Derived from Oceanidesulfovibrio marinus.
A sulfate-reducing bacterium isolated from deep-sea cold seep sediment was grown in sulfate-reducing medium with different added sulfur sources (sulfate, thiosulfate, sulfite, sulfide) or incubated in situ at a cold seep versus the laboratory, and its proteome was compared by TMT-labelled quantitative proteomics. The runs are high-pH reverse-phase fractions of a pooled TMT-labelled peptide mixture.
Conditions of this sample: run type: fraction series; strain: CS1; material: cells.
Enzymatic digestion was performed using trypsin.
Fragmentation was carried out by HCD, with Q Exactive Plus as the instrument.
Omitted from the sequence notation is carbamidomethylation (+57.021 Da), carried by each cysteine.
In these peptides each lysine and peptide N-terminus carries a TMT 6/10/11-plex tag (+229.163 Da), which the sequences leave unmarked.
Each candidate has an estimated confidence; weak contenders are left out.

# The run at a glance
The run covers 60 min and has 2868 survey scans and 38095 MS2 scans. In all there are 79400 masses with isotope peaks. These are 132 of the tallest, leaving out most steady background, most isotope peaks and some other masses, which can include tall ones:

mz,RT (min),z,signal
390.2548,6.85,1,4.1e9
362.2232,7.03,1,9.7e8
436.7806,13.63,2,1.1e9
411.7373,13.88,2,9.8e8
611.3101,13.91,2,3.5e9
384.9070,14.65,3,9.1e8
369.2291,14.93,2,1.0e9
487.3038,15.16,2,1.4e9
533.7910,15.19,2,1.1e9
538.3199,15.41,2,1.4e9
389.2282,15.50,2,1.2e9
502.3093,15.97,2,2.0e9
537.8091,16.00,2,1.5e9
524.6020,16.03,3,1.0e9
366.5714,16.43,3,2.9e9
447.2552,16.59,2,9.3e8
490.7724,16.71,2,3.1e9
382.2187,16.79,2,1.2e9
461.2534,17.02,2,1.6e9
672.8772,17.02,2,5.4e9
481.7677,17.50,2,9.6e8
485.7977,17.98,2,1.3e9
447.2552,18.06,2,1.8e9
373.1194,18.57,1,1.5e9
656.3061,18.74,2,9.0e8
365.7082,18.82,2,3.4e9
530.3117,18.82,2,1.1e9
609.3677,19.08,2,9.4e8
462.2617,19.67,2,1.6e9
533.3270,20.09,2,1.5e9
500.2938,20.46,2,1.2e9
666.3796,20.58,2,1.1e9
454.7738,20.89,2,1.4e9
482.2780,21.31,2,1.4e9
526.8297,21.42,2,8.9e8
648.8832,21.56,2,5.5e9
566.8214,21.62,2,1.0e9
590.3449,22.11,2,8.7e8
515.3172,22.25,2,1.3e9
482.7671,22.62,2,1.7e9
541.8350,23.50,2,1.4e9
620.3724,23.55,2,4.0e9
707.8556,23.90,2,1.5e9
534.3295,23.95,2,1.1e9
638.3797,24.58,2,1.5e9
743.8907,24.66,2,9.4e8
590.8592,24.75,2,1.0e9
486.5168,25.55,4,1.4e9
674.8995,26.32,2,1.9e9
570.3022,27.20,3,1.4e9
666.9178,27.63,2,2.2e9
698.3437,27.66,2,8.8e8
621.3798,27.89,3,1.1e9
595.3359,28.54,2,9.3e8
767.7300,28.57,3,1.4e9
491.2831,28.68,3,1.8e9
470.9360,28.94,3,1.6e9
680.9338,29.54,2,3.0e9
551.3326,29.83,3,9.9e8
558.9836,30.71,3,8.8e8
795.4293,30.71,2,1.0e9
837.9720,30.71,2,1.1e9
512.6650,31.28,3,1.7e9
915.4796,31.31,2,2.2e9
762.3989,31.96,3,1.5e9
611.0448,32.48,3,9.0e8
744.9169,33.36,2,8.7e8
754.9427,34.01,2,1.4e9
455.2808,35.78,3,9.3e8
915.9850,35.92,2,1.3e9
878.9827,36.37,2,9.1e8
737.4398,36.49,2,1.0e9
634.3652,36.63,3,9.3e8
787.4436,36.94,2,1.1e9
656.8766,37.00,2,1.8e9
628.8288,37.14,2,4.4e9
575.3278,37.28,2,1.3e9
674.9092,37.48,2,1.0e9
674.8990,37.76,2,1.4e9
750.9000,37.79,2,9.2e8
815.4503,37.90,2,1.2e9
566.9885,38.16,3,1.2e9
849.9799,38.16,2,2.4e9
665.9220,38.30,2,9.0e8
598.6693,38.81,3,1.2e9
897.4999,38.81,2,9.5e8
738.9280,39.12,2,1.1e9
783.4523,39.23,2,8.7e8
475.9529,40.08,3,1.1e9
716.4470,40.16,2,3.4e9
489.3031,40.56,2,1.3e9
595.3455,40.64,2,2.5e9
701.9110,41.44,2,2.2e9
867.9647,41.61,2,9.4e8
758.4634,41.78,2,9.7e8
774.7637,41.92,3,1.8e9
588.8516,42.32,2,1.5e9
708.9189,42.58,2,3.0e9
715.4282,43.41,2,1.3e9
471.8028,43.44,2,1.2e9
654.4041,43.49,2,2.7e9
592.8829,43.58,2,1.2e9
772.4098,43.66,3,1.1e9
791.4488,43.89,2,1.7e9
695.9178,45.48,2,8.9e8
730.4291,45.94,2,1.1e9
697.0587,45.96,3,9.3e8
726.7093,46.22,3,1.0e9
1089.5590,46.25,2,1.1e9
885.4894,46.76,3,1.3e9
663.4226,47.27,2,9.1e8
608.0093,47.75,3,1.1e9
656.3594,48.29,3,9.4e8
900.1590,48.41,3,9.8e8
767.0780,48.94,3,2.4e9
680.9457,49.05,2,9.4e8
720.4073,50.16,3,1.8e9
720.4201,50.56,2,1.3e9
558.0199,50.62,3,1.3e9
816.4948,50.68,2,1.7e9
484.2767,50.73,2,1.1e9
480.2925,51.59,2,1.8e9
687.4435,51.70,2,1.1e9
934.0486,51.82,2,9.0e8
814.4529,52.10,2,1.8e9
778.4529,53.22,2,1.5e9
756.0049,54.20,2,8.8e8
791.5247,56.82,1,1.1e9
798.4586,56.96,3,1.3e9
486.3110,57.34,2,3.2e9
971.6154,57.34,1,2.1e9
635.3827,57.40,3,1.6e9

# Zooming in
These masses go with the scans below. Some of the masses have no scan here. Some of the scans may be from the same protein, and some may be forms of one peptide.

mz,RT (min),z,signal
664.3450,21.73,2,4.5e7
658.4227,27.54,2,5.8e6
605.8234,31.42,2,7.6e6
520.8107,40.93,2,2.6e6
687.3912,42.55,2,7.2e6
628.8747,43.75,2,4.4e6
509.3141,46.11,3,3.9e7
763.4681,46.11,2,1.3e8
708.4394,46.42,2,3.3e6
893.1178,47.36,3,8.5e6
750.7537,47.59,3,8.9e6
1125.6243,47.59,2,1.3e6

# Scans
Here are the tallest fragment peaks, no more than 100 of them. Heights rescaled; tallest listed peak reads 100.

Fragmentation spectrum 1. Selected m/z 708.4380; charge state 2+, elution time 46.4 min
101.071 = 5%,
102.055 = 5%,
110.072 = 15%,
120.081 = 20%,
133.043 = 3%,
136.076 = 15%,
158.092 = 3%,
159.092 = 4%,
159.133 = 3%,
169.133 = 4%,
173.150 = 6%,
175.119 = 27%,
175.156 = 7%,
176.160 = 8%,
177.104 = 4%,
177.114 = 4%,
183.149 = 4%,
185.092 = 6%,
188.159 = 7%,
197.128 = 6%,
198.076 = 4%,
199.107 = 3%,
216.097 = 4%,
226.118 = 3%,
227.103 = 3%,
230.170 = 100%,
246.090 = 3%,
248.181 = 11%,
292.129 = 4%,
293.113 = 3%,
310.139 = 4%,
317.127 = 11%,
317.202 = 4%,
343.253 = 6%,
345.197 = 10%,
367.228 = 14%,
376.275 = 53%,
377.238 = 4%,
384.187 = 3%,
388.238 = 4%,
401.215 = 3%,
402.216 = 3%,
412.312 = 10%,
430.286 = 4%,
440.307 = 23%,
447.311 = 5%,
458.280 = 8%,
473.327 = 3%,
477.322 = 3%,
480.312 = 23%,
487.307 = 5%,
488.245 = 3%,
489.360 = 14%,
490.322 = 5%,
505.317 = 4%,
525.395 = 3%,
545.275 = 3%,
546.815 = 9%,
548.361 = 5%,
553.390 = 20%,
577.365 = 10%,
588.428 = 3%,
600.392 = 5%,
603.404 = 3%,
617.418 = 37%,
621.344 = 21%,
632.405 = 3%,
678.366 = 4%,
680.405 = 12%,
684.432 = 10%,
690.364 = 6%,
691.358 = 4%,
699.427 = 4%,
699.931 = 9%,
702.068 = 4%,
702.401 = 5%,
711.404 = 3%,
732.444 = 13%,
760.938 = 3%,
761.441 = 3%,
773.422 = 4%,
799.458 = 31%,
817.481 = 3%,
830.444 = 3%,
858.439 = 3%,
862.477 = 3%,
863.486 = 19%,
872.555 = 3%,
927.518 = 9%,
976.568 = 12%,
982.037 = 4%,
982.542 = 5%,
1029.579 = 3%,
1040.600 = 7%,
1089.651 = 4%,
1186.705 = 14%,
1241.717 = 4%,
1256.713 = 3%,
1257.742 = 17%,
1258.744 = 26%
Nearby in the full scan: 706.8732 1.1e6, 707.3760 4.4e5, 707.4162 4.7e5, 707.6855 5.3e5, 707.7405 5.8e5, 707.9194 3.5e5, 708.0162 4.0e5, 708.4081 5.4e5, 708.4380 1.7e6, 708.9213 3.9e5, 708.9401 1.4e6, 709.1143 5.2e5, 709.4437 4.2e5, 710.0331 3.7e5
Candidate: PLLMDQLK [99%]
Annotation: 376.275 y1+, 489.360 y2+, 617.418 y3+, 732.444 y4+, 863.486 y5+, 976.568 y6+, 1089.651 y7+, 440.307 b2+, 553.390 b3+, 684.432 b4+, 799.458 b5+, 927.518 b6+, 1040.600 b7+, 600.392 y3-NH3+, 412.312 a2+, 525.395 a3+, 699.427 p-H2O++, 699.931 p-NH3++, 101.071 Imm-Q, 230.170 cleaved tag

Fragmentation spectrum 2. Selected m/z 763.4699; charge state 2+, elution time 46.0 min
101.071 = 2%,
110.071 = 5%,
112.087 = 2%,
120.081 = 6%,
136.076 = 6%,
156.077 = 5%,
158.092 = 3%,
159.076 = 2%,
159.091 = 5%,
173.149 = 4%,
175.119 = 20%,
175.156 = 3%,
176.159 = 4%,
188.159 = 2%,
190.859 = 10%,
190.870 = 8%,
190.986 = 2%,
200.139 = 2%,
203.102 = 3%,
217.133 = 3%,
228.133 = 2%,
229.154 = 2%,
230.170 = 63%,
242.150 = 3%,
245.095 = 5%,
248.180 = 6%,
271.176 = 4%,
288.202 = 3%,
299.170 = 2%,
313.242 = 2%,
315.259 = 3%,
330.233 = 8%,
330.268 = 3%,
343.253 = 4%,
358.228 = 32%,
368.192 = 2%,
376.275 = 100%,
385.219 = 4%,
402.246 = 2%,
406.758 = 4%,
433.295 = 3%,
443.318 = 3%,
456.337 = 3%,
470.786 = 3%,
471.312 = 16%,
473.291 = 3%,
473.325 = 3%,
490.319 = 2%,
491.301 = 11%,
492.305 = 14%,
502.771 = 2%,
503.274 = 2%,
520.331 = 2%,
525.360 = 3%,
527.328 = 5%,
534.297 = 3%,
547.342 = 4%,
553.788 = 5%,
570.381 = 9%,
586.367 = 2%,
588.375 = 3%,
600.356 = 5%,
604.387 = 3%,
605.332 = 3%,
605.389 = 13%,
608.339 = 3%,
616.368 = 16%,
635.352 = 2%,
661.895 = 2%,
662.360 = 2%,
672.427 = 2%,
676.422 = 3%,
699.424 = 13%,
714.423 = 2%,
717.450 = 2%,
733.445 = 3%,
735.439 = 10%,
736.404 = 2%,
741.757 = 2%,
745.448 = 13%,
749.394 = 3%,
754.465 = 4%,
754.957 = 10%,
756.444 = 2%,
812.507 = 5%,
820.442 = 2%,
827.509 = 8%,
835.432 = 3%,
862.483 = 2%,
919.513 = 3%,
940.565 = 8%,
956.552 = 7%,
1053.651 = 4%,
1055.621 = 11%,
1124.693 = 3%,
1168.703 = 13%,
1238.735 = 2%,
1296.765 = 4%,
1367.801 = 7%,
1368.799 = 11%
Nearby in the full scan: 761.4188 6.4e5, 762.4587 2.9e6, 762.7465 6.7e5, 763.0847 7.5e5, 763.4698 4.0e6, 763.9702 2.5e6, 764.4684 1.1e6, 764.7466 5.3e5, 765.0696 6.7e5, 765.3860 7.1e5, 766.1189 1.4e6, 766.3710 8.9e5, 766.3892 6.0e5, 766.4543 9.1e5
Candidate: QIVELQLANLR [99%]
Annotation: 175.119 y1+, 288.202 y2+, 402.246 y3+, 586.367 y5+, 714.423 y6+, 827.509 y7+, 956.552 y8+, 1055.621 y9+, 1168.703 y10+, 358.228 b1+, 471.312 b2+, 570.381 b3+, 699.424 b4+, 812.507 b5+, 940.565 b6+, 1053.651 b7+, 1124.693 b8+, 1238.735 b9+, 158.092 y1-NH3+, 271.176 y2-NH3+, 385.219 y3-NH3+, 330.233 a1+, 443.318 a2+, 754.465 p-H2O++, 754.957 p-NH3++, 299.170 int(LAN), 101.071 Imm-Q, 112.087 Imm-R-NH3, 230.170 cleaved tag

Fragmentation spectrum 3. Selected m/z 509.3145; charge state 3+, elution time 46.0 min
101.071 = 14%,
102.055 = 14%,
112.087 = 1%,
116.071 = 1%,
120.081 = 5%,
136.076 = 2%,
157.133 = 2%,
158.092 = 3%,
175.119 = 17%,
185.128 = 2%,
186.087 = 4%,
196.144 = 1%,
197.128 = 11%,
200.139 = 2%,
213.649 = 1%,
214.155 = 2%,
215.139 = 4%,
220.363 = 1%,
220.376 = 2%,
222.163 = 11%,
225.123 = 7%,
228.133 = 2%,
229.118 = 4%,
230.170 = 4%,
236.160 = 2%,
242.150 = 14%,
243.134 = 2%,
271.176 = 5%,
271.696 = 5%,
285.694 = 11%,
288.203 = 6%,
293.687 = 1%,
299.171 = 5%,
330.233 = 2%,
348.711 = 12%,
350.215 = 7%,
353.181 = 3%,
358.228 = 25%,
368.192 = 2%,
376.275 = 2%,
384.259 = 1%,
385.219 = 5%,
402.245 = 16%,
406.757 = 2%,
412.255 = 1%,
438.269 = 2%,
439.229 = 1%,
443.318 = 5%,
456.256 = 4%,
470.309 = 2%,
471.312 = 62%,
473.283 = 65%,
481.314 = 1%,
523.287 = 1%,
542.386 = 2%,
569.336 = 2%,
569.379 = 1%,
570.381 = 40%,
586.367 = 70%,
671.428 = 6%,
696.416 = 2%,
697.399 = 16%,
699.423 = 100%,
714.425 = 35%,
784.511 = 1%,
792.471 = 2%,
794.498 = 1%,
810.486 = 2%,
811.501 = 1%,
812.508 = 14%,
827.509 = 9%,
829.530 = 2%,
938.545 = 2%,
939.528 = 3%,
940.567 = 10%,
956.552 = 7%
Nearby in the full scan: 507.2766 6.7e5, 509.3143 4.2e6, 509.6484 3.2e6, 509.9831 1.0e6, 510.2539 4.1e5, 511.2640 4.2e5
Same neutral mass as scan 2, in a different charge state and at about the same time. Shared peaks include that scan's b6+, y1+, y2+, y3+, y5+, y6+, y7+ and y8+.
Candidate: QIVELQLANLR [99%]
Annotation: 175.119 y1+, 288.203 y2+, 402.245 y3+, 473.283 y4+, 586.367 y5+, 293.687 y5++, 714.425 y6+, 827.509 y7+, 956.552 y8+, 358.228 b1+, 471.312 b2+, 570.381 b3+, 699.423 b4+, 812.508 b5+, 940.567 b6+, 158.092 y1-NH3+, 271.176 y2-NH3+, 385.219 y3-NH3+, 456.256 y4-NH3+, 569.336 y5-NH3+, 697.399 y6-NH3+, 810.486 y7-NH3+, 938.545 y8-H2O+, 939.528 y8-NH3+, 794.498 b5-H2O+, 330.233 a1+, 443.318 a2+, 542.386 a3+, 671.428 a4+, 784.511 a5+, 157.133 int(LA-CO), 185.128 int(LA), 186.087 int(AN), 200.139 int(NL-CO), 214.155 int(LQ-CO), 215.139 int(EL-CO), 225.123 int(EL-H2O), 228.133 int(NL), 229.118 int(VE), 242.150 int(LQ), 243.134 int(EL), 299.171 int(LAN), 412.255 int(LANL), 101.071 Imm-Q, 102.055 Imm-E, 112.087 Imm-R-NH3, 230.170 cleaved tag

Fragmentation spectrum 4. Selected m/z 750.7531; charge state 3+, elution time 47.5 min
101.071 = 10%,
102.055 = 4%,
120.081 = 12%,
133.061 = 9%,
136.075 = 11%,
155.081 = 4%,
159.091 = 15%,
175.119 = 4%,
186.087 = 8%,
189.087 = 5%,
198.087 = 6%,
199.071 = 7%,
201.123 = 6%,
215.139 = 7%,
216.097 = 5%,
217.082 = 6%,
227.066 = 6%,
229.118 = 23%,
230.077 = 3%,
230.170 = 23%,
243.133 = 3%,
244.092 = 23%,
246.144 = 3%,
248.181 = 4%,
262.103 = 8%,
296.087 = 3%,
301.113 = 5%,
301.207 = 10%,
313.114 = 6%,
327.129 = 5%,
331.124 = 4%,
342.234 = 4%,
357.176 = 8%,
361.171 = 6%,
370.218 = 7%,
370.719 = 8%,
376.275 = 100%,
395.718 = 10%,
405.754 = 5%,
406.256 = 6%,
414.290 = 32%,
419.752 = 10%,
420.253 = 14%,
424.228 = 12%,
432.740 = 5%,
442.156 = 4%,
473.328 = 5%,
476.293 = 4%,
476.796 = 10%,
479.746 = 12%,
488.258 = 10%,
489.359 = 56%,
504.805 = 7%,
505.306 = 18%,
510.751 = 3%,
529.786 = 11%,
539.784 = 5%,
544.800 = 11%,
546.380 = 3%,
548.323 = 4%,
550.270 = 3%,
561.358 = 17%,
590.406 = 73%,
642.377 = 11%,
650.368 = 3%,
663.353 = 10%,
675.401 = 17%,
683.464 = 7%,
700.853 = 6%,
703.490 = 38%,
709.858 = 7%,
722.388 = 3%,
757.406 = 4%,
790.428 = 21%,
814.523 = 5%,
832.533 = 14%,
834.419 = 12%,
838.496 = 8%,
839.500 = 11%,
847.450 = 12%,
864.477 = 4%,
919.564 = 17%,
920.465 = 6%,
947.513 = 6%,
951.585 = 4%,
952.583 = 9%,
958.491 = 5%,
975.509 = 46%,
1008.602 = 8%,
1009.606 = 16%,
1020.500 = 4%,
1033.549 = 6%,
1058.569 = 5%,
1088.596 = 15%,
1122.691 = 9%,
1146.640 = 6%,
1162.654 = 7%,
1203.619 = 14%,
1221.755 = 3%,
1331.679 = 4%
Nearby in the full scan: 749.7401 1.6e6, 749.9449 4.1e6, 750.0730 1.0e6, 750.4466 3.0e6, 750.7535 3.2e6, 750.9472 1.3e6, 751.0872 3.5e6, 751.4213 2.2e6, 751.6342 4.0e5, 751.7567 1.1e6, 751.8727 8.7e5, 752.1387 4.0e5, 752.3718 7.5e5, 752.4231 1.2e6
Candidate: AIFNDGQLDQSELTLK [99%]
Annotation: 376.275 y1+, 489.359 y2+, 590.406 y3+, 703.490 y4+, 832.533 y5+, 919.564 y6+, 1162.654 y8+, 301.207 b1+, 414.290 b2+, 561.358 b3+, 675.401 b4+, 790.428 b5+, 847.450 b6+, 975.509 b7+, 1088.596 b8+, 1203.619 b9+, 1331.679 b10+, 814.523 y5-H2O+, 947.513 a7+, 186.087 int(GQ), 189.087 int(SE-CO), 198.087 int(QS-H2O), 199.071 int(SE-H2O), 201.123 int(LD-CO), 215.139 int(LT), 216.097 int(QS), 217.082 int(SE), 229.118 int(LD), 230.077 int(ND), 243.133 int(EL), 244.092 int(DQ), 301.113 int(DGQ), 313.114 int(DQS-H2O), 331.124 int(DQS), 357.176 int(QLD), 101.071 Imm-Q, 102.055 Imm-E, 120.081 Imm-F, 230.170 cleaved tag

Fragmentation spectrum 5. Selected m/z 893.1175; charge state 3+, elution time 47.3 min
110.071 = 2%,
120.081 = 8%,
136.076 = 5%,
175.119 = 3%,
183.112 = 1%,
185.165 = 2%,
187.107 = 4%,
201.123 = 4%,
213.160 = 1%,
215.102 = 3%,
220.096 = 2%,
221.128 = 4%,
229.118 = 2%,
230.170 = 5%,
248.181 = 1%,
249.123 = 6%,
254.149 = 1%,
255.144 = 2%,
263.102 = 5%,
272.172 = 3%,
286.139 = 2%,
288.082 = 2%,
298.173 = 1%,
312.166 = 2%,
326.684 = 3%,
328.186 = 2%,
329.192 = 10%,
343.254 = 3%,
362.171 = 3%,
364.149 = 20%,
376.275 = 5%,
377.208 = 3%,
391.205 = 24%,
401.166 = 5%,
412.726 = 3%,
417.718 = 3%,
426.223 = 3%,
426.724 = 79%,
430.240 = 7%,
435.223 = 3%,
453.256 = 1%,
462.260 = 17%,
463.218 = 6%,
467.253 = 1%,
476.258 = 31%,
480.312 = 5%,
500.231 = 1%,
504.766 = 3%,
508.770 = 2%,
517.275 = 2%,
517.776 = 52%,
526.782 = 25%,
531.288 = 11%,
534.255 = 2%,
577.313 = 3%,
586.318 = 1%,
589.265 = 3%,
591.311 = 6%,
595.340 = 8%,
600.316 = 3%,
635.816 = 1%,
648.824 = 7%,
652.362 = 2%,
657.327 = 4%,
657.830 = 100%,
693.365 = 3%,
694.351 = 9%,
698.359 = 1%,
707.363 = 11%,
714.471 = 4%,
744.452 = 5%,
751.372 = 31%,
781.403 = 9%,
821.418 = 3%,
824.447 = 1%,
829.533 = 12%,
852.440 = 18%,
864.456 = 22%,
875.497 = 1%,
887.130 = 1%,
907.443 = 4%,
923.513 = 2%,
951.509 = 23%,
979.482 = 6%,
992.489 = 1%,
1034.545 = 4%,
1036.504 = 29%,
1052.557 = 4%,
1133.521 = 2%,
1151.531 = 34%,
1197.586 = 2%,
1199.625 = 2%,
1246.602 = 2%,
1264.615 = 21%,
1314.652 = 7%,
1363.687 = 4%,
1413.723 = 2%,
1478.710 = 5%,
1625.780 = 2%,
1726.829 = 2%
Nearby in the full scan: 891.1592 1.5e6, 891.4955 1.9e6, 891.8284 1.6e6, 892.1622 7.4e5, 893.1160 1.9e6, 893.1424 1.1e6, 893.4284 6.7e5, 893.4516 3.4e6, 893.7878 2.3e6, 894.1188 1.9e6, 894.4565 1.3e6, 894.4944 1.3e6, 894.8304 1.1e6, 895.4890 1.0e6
Candidate: LHDGEAVTFDVLDGDLGYTTGPR [99%]
Annotation: 175.119 y1+, 272.172 y2+, 329.192 y3+, 430.240 y4+, 531.288 y5+, 694.351 y6+, 751.372 y7+, 864.456 y8+, 979.482 y9+, 1036.504 y10+, 1151.531 y11+, 1264.615 y12+, 1363.687 y13+, 1478.710 y14+, 1625.780 y15+, 1726.829 y16+, 343.254 b1+, 480.312 b2+, 595.340 b3+, 298.173 b3++, 652.362 b4+, 326.684 b4++, 781.403 b5+, 391.205 b5++, 852.440 b6+, 426.724 b6++, 951.509 b7+, 476.258 b7++, 1052.557 b8+, 526.782 b8++, 1199.625 b9+, 600.316 b9++, 1314.652 b10+, 657.830 b10++, 1413.723 b11+, 707.363 b11++, 821.418 b13++, 907.443 b15++, 992.489 b17++, 255.144 y2-NH3+, 312.166 y3-NH3+, 1133.521 y11-H2O+, 1246.602 y12-H2O+, 417.718 b6-H2O++, 467.253 b7-H2O++, 1034.545 b8-H2O+, 517.776 b8-H2O++, 591.311 b9-H2O++, 648.824 b10-H2O++, 698.359 b11-H2O++, 824.447 a6+, 923.513 a7+, 183.112 int(VT-H2O), 185.165 int(VL-CO), 187.107 int(DV-CO), 201.123 int(VT), 213.160 int(VL), 215.102 int(DV), 221.128 int(TF-CO), 229.118 int(LD), 249.123 int(TF), 263.102 int(FD), 286.139 int(LDG), 288.082 int(DGD), 328.186 int(DVL), 362.171 int(FDV), 364.149 int(TFD), 401.166 int(LDGD), 435.223 int(LGYT), 463.218 int(VTFD), 110.071 Imm-H, 120.081 Imm-F, 136.076 Imm-Y, 230.170 cleaved tag

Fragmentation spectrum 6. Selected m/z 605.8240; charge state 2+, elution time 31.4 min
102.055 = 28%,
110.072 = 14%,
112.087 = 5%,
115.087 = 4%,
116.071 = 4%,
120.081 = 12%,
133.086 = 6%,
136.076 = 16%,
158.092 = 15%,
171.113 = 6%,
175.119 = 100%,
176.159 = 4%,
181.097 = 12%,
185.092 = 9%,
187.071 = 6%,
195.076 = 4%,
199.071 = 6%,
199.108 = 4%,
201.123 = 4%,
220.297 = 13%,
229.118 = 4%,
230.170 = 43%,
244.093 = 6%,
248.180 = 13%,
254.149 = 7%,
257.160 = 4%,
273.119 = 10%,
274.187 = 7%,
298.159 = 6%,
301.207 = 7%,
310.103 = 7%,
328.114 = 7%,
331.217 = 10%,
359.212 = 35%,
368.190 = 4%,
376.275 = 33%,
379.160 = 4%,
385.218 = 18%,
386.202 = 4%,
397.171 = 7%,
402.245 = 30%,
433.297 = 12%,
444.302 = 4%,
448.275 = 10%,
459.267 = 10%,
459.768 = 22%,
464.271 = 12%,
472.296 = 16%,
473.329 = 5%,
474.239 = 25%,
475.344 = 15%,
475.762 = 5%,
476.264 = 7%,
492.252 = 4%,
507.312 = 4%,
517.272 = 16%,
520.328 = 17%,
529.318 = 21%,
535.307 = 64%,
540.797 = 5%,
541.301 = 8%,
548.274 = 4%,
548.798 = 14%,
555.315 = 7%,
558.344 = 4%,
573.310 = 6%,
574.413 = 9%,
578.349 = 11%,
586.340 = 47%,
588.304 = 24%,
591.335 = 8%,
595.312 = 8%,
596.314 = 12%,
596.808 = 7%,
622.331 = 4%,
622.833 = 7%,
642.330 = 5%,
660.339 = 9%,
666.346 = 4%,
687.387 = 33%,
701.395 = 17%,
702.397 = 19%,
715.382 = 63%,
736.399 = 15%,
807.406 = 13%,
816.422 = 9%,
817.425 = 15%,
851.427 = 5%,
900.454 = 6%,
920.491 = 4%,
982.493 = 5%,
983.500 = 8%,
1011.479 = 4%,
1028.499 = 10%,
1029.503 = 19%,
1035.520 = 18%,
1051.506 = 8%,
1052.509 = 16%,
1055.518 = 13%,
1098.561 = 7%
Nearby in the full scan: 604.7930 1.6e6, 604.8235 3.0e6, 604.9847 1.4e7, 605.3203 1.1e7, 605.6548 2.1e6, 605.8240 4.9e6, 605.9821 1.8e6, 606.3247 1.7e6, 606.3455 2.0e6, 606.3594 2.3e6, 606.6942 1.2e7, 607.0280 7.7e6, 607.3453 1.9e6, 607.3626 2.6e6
Candidate: EDVSFLDR at M+1 [99%]
Annotation: 175.119 y1+, 736.399 y6+, 851.427 y7+, 359.212 b1+, 474.239 b2+, 573.310 b3+, 660.339 b4+, 807.406 b5+, 920.491 b6+, 1035.520 b7+, 158.092 y1-NH3+, 273.119 y2-NH3+, 385.218 y3-H2O+, 386.202 y3-NH3+, 642.330 b4-H2O+, 331.217 a1+, 596.314 p-H2O++, 596.808 p-NH3++, 102.055 Imm-E, 112.087 Imm-R-NH3, 120.081 Imm-F, 230.170 cleaved tag

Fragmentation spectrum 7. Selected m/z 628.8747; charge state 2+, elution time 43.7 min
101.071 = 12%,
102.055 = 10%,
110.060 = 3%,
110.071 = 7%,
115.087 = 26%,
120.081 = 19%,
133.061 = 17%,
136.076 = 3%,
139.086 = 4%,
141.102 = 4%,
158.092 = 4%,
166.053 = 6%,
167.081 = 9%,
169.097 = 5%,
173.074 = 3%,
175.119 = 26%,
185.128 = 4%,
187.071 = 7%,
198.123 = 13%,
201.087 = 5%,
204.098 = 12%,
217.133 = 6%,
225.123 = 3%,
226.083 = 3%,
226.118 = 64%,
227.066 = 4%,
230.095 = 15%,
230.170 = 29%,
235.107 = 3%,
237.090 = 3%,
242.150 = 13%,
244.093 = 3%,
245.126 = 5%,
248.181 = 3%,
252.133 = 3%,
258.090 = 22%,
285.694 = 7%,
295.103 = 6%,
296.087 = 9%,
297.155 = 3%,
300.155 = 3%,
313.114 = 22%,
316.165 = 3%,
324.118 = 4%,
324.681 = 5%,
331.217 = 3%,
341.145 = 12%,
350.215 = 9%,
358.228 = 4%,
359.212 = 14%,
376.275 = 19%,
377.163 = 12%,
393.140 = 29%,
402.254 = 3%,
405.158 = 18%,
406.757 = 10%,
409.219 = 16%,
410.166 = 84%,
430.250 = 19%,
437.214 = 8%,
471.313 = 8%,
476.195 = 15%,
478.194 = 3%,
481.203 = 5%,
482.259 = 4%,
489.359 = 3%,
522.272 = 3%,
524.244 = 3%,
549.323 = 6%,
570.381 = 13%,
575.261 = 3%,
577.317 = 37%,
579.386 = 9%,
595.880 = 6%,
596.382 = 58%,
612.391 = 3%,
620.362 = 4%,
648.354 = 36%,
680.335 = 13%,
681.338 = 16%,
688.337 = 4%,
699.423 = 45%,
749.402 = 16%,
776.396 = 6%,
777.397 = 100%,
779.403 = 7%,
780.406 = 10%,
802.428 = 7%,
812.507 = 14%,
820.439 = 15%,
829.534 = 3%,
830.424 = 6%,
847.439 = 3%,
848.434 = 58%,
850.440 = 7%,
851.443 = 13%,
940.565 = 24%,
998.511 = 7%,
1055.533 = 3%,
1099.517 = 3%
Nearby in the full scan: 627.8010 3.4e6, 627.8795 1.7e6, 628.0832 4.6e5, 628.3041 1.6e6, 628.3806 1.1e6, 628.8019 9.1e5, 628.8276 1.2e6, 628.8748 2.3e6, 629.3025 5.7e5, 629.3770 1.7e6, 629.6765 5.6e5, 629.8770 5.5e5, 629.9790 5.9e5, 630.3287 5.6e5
Compared with scan 3, this peptide measures about 269.19 Da lighter. Shared peaks include that scan's b1+, b2+, b3+, b4+, b5+ and b6+. Shifted by that mass: scan 3's y3+ to 133.061 (y1+ here), y4+ to 204.098 (y2+ here).
Candidate: QIVELQLAN [90%]
Annotation: 133.061 y1+, 204.098 y2+, 358.228 b1+, 471.313 b2+, 570.381 b3+, 699.423 b4+, 812.507 b5+, 940.565 b6+, 187.071 y2-NH3+, 300.155 y3-NH3+, 620.362 p-NH3++, 101.071 Imm-Q, 102.055 Imm-E, 230.170 cleaved tag

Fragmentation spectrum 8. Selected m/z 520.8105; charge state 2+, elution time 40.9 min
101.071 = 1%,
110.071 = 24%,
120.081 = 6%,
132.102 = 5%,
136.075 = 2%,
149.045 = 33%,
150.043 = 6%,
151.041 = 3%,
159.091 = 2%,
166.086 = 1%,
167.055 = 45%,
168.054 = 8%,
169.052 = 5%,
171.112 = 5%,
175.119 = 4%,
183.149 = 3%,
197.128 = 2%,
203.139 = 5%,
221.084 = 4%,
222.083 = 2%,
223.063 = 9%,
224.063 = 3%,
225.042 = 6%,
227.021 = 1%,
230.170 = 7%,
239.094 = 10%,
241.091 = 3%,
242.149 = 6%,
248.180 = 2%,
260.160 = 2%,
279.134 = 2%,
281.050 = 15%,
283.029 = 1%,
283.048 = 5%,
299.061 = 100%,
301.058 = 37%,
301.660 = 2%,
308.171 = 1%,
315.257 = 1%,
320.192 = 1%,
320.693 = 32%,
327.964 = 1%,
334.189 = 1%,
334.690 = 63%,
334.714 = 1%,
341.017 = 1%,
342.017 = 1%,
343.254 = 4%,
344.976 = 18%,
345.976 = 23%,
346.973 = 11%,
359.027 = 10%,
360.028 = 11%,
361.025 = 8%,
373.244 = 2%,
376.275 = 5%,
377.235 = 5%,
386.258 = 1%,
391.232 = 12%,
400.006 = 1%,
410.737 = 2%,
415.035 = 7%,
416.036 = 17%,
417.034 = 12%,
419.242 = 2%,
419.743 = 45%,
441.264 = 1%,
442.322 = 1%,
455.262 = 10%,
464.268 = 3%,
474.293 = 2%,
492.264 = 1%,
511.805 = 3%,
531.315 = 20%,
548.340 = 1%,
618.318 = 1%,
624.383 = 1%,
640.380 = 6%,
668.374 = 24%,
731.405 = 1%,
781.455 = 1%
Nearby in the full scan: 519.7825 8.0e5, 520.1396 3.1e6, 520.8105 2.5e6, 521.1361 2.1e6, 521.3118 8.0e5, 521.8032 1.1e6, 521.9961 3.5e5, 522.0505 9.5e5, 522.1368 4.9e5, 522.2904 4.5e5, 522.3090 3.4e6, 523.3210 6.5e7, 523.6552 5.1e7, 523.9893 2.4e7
Candidate: LMGHIQI [95%]
Annotation: 132.102 y1+, 260.160 y2+, 373.244 y3+, 343.254 b1+, 474.293 b2+, 531.315 b3+, 668.374 b4+, 334.690 b4++, 781.455 b5+, 391.232 b5++, 455.262 b6++, 242.149 y2-H2O+, 315.257 a1+, 640.380 a4+, 511.805 p-H2O++, 308.171 int(GHI), 101.071 Imm-Q, 110.071 Imm-H, 230.170 cleaved tag

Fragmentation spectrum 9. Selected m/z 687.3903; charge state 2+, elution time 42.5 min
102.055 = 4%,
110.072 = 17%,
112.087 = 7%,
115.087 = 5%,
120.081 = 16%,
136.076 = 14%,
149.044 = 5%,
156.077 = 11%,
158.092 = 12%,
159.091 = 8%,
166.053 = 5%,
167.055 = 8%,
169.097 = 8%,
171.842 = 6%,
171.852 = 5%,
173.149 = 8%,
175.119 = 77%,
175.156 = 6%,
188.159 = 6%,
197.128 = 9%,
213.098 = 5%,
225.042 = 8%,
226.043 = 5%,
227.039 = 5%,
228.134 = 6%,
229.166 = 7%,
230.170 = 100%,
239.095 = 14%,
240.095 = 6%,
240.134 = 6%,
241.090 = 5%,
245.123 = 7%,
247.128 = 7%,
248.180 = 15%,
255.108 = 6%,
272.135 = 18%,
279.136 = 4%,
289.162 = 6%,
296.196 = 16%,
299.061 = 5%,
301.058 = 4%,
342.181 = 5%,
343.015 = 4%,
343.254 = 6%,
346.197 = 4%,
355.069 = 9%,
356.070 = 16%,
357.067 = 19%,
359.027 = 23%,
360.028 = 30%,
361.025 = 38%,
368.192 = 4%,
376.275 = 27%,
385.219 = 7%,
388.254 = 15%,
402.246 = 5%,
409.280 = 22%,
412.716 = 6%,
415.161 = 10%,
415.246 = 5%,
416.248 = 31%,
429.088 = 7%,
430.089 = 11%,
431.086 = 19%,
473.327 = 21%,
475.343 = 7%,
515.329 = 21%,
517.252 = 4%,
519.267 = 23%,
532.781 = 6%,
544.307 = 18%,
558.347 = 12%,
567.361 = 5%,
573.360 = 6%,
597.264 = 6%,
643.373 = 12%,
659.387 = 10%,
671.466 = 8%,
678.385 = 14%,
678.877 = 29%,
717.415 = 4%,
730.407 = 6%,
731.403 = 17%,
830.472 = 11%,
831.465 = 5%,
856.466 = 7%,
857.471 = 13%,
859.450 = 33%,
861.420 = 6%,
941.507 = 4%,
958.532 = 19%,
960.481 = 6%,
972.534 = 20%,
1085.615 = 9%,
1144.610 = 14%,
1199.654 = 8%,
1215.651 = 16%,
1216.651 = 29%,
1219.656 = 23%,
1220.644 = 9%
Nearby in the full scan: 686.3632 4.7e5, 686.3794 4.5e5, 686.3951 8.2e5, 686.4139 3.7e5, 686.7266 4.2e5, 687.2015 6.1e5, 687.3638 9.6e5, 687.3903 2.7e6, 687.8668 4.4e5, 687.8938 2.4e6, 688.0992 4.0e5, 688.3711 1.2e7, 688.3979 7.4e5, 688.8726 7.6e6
Candidate: WQVSEILNR [99%]
Annotation: 175.119 y1+, 289.162 y2+, 402.246 y3+, 515.329 y4+, 731.403 y6+, 830.472 y7+, 958.532 y8+, 416.248 b1+, 544.307 b2+, 643.373 b3+, 730.407 b4+, 859.450 b5+, 972.534 b6+, 1085.615 b7+, 1199.654 b8+, 158.092 y1-NH3+, 272.135 y2-NH3+, 385.219 y3-NH3+, 941.507 y8-NH3+, 388.254 a1+, 678.385 p-H2O++, 678.877 p-NH3++, 102.055 Imm-E, 112.087 Imm-R-NH3, 159.091 Imm-W, 230.170 cleaved tag

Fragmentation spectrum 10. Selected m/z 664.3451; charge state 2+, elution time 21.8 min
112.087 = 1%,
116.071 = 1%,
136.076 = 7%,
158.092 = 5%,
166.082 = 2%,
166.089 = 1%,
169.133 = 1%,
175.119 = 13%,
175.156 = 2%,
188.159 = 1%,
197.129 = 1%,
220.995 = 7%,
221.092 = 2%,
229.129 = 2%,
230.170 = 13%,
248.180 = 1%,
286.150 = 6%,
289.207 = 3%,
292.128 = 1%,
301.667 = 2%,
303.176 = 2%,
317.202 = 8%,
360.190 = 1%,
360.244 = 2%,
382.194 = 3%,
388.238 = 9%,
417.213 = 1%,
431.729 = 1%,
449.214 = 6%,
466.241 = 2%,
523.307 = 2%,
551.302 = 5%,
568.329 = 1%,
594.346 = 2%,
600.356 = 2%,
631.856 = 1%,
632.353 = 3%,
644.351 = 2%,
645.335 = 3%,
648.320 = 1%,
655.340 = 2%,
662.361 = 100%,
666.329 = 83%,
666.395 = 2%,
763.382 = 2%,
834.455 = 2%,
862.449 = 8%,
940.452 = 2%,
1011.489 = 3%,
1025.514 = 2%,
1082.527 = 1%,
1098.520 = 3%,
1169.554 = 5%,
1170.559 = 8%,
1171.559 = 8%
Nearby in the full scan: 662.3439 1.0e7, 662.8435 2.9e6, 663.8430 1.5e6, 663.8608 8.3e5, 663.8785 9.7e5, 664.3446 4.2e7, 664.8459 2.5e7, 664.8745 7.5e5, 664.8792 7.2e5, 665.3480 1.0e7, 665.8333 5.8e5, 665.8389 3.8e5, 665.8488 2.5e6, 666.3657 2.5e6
Candidate: SAYDPVYGAR [99%]
Annotation: 175.119 y1+, 303.176 y3+, 466.241 y4+, 662.361 y6+, 940.452 y8+, 1011.489 y9+, 317.202 b1+, 388.238 b2+, 551.302 b3+, 666.329 b4+, 763.382 b5+, 862.449 b6+, 1025.514 b7+, 1082.527 b8+, 158.092 y1-NH3+, 229.129 y2-NH3+, 286.150 y3-NH3+, 449.214 y4-NH3+, 645.335 y6-NH3+, 648.320 b4-H2O+, 289.207 a1+, 360.244 a2+, 523.307 a3+, 834.455 a6+, 655.340 p-H2O++, 169.133 int(PV-CO), 197.129 int(PV), 221.092 int(YG), 292.128 int(YGA), 360.190 int(PVY), 417.213 int(PVYG), 112.087 Imm-R-NH3, 136.076 Imm-Y, 230.170 cleaved tag

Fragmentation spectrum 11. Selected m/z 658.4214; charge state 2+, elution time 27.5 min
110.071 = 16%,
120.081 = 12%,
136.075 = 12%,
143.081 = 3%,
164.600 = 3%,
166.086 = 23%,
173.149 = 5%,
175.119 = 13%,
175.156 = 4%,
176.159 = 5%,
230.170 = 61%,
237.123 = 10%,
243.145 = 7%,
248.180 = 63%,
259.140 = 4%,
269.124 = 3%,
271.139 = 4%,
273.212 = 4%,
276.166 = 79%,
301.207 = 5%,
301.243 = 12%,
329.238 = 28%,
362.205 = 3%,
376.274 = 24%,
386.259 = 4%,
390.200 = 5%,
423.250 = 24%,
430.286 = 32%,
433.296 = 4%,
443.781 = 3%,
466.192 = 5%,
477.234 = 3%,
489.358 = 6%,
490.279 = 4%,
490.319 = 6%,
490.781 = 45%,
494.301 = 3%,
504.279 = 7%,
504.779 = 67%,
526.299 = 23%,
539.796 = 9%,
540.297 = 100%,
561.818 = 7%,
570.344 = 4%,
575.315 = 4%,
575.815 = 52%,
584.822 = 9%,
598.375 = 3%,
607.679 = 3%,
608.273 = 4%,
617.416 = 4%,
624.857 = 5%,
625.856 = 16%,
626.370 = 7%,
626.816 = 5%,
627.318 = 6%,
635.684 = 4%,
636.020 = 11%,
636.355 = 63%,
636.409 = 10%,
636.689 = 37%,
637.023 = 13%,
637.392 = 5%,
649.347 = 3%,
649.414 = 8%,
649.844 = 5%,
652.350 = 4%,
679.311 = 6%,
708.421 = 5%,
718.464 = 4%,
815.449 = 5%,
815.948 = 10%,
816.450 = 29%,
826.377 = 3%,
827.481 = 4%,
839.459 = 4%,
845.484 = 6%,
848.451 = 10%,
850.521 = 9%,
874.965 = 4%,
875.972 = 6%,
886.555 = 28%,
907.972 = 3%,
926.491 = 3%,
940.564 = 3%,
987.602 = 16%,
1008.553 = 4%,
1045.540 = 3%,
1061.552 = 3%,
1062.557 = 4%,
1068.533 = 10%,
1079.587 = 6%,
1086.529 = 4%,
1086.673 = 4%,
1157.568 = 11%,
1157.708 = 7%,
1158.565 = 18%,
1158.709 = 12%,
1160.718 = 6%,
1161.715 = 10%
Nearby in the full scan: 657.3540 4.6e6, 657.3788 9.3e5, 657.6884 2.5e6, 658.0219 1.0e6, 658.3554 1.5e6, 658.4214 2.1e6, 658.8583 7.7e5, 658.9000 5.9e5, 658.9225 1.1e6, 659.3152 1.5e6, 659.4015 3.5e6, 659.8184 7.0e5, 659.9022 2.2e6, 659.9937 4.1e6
Candidate: VTPATQLK [90%]
Annotation: 376.274 y1+, 489.358 y2+, 617.416 y3+, 718.464 y4+, 886.555 y6+, 443.781 y6++, 987.602 y7+, 494.301 y7++, 329.238 b1+, 430.286 b2+, 598.375 b4+, 827.481 b6+, 940.564 b7+, 301.243 a1+, 649.414 p-H2O++, 230.170 cleaved tag

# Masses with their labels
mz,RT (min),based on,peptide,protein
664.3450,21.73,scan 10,SAYDPVYGAR,clpB
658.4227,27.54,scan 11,VTPATQLK,Cyclic nucleotide-binding protein (A0A6P1ZHI2)
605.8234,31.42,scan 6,EDVSFLDR at M+1,Cyclic nucleotide-binding protein (A0A6P1ZHI2)
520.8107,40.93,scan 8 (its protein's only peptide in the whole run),LMGHIQI,HD domain-containing protein (A0ABX6NDX7) (rests on one peptide)
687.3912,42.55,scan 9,WQVSEILNR,Cyclic nucleotide-binding protein (A0A6P1ZHI2)
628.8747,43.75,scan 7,QIVELQLAN,clpB
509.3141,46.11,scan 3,QIVELQLANLR,clpB
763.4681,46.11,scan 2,QIVELQLANLR,clpB
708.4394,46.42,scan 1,PLLMDQLK,clpB
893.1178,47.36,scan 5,LHDGEAVTFDVLDGDLGYTTGPR,clpB
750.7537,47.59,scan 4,AIFNDGQLDQSELTLK,Cyclic nucleotide-binding protein (A0A6P1ZHI2)
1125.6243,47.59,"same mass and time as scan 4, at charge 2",AIFNDGQLDQSELTLK,Cyclic nucleotide-binding protein (A0A6P1ZHI2)

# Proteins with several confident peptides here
- Scans 1, 2, 3, 5, 7 and 10: 5 peptides of Chaperone protein ClpB (clpB, A0ABX6NDD3). These scans cover residues 779-797, 820-829 and 852-874 of its 884 residues.
- Scans 4, 6, 9 and 11: 4 peptides of Cyclic nucleotide-binding protein (DQK91_15115, A0A6P1ZHI2). These scans cover residues 27-34, 137-145, 291-298 and 705-720 of its 785 residues.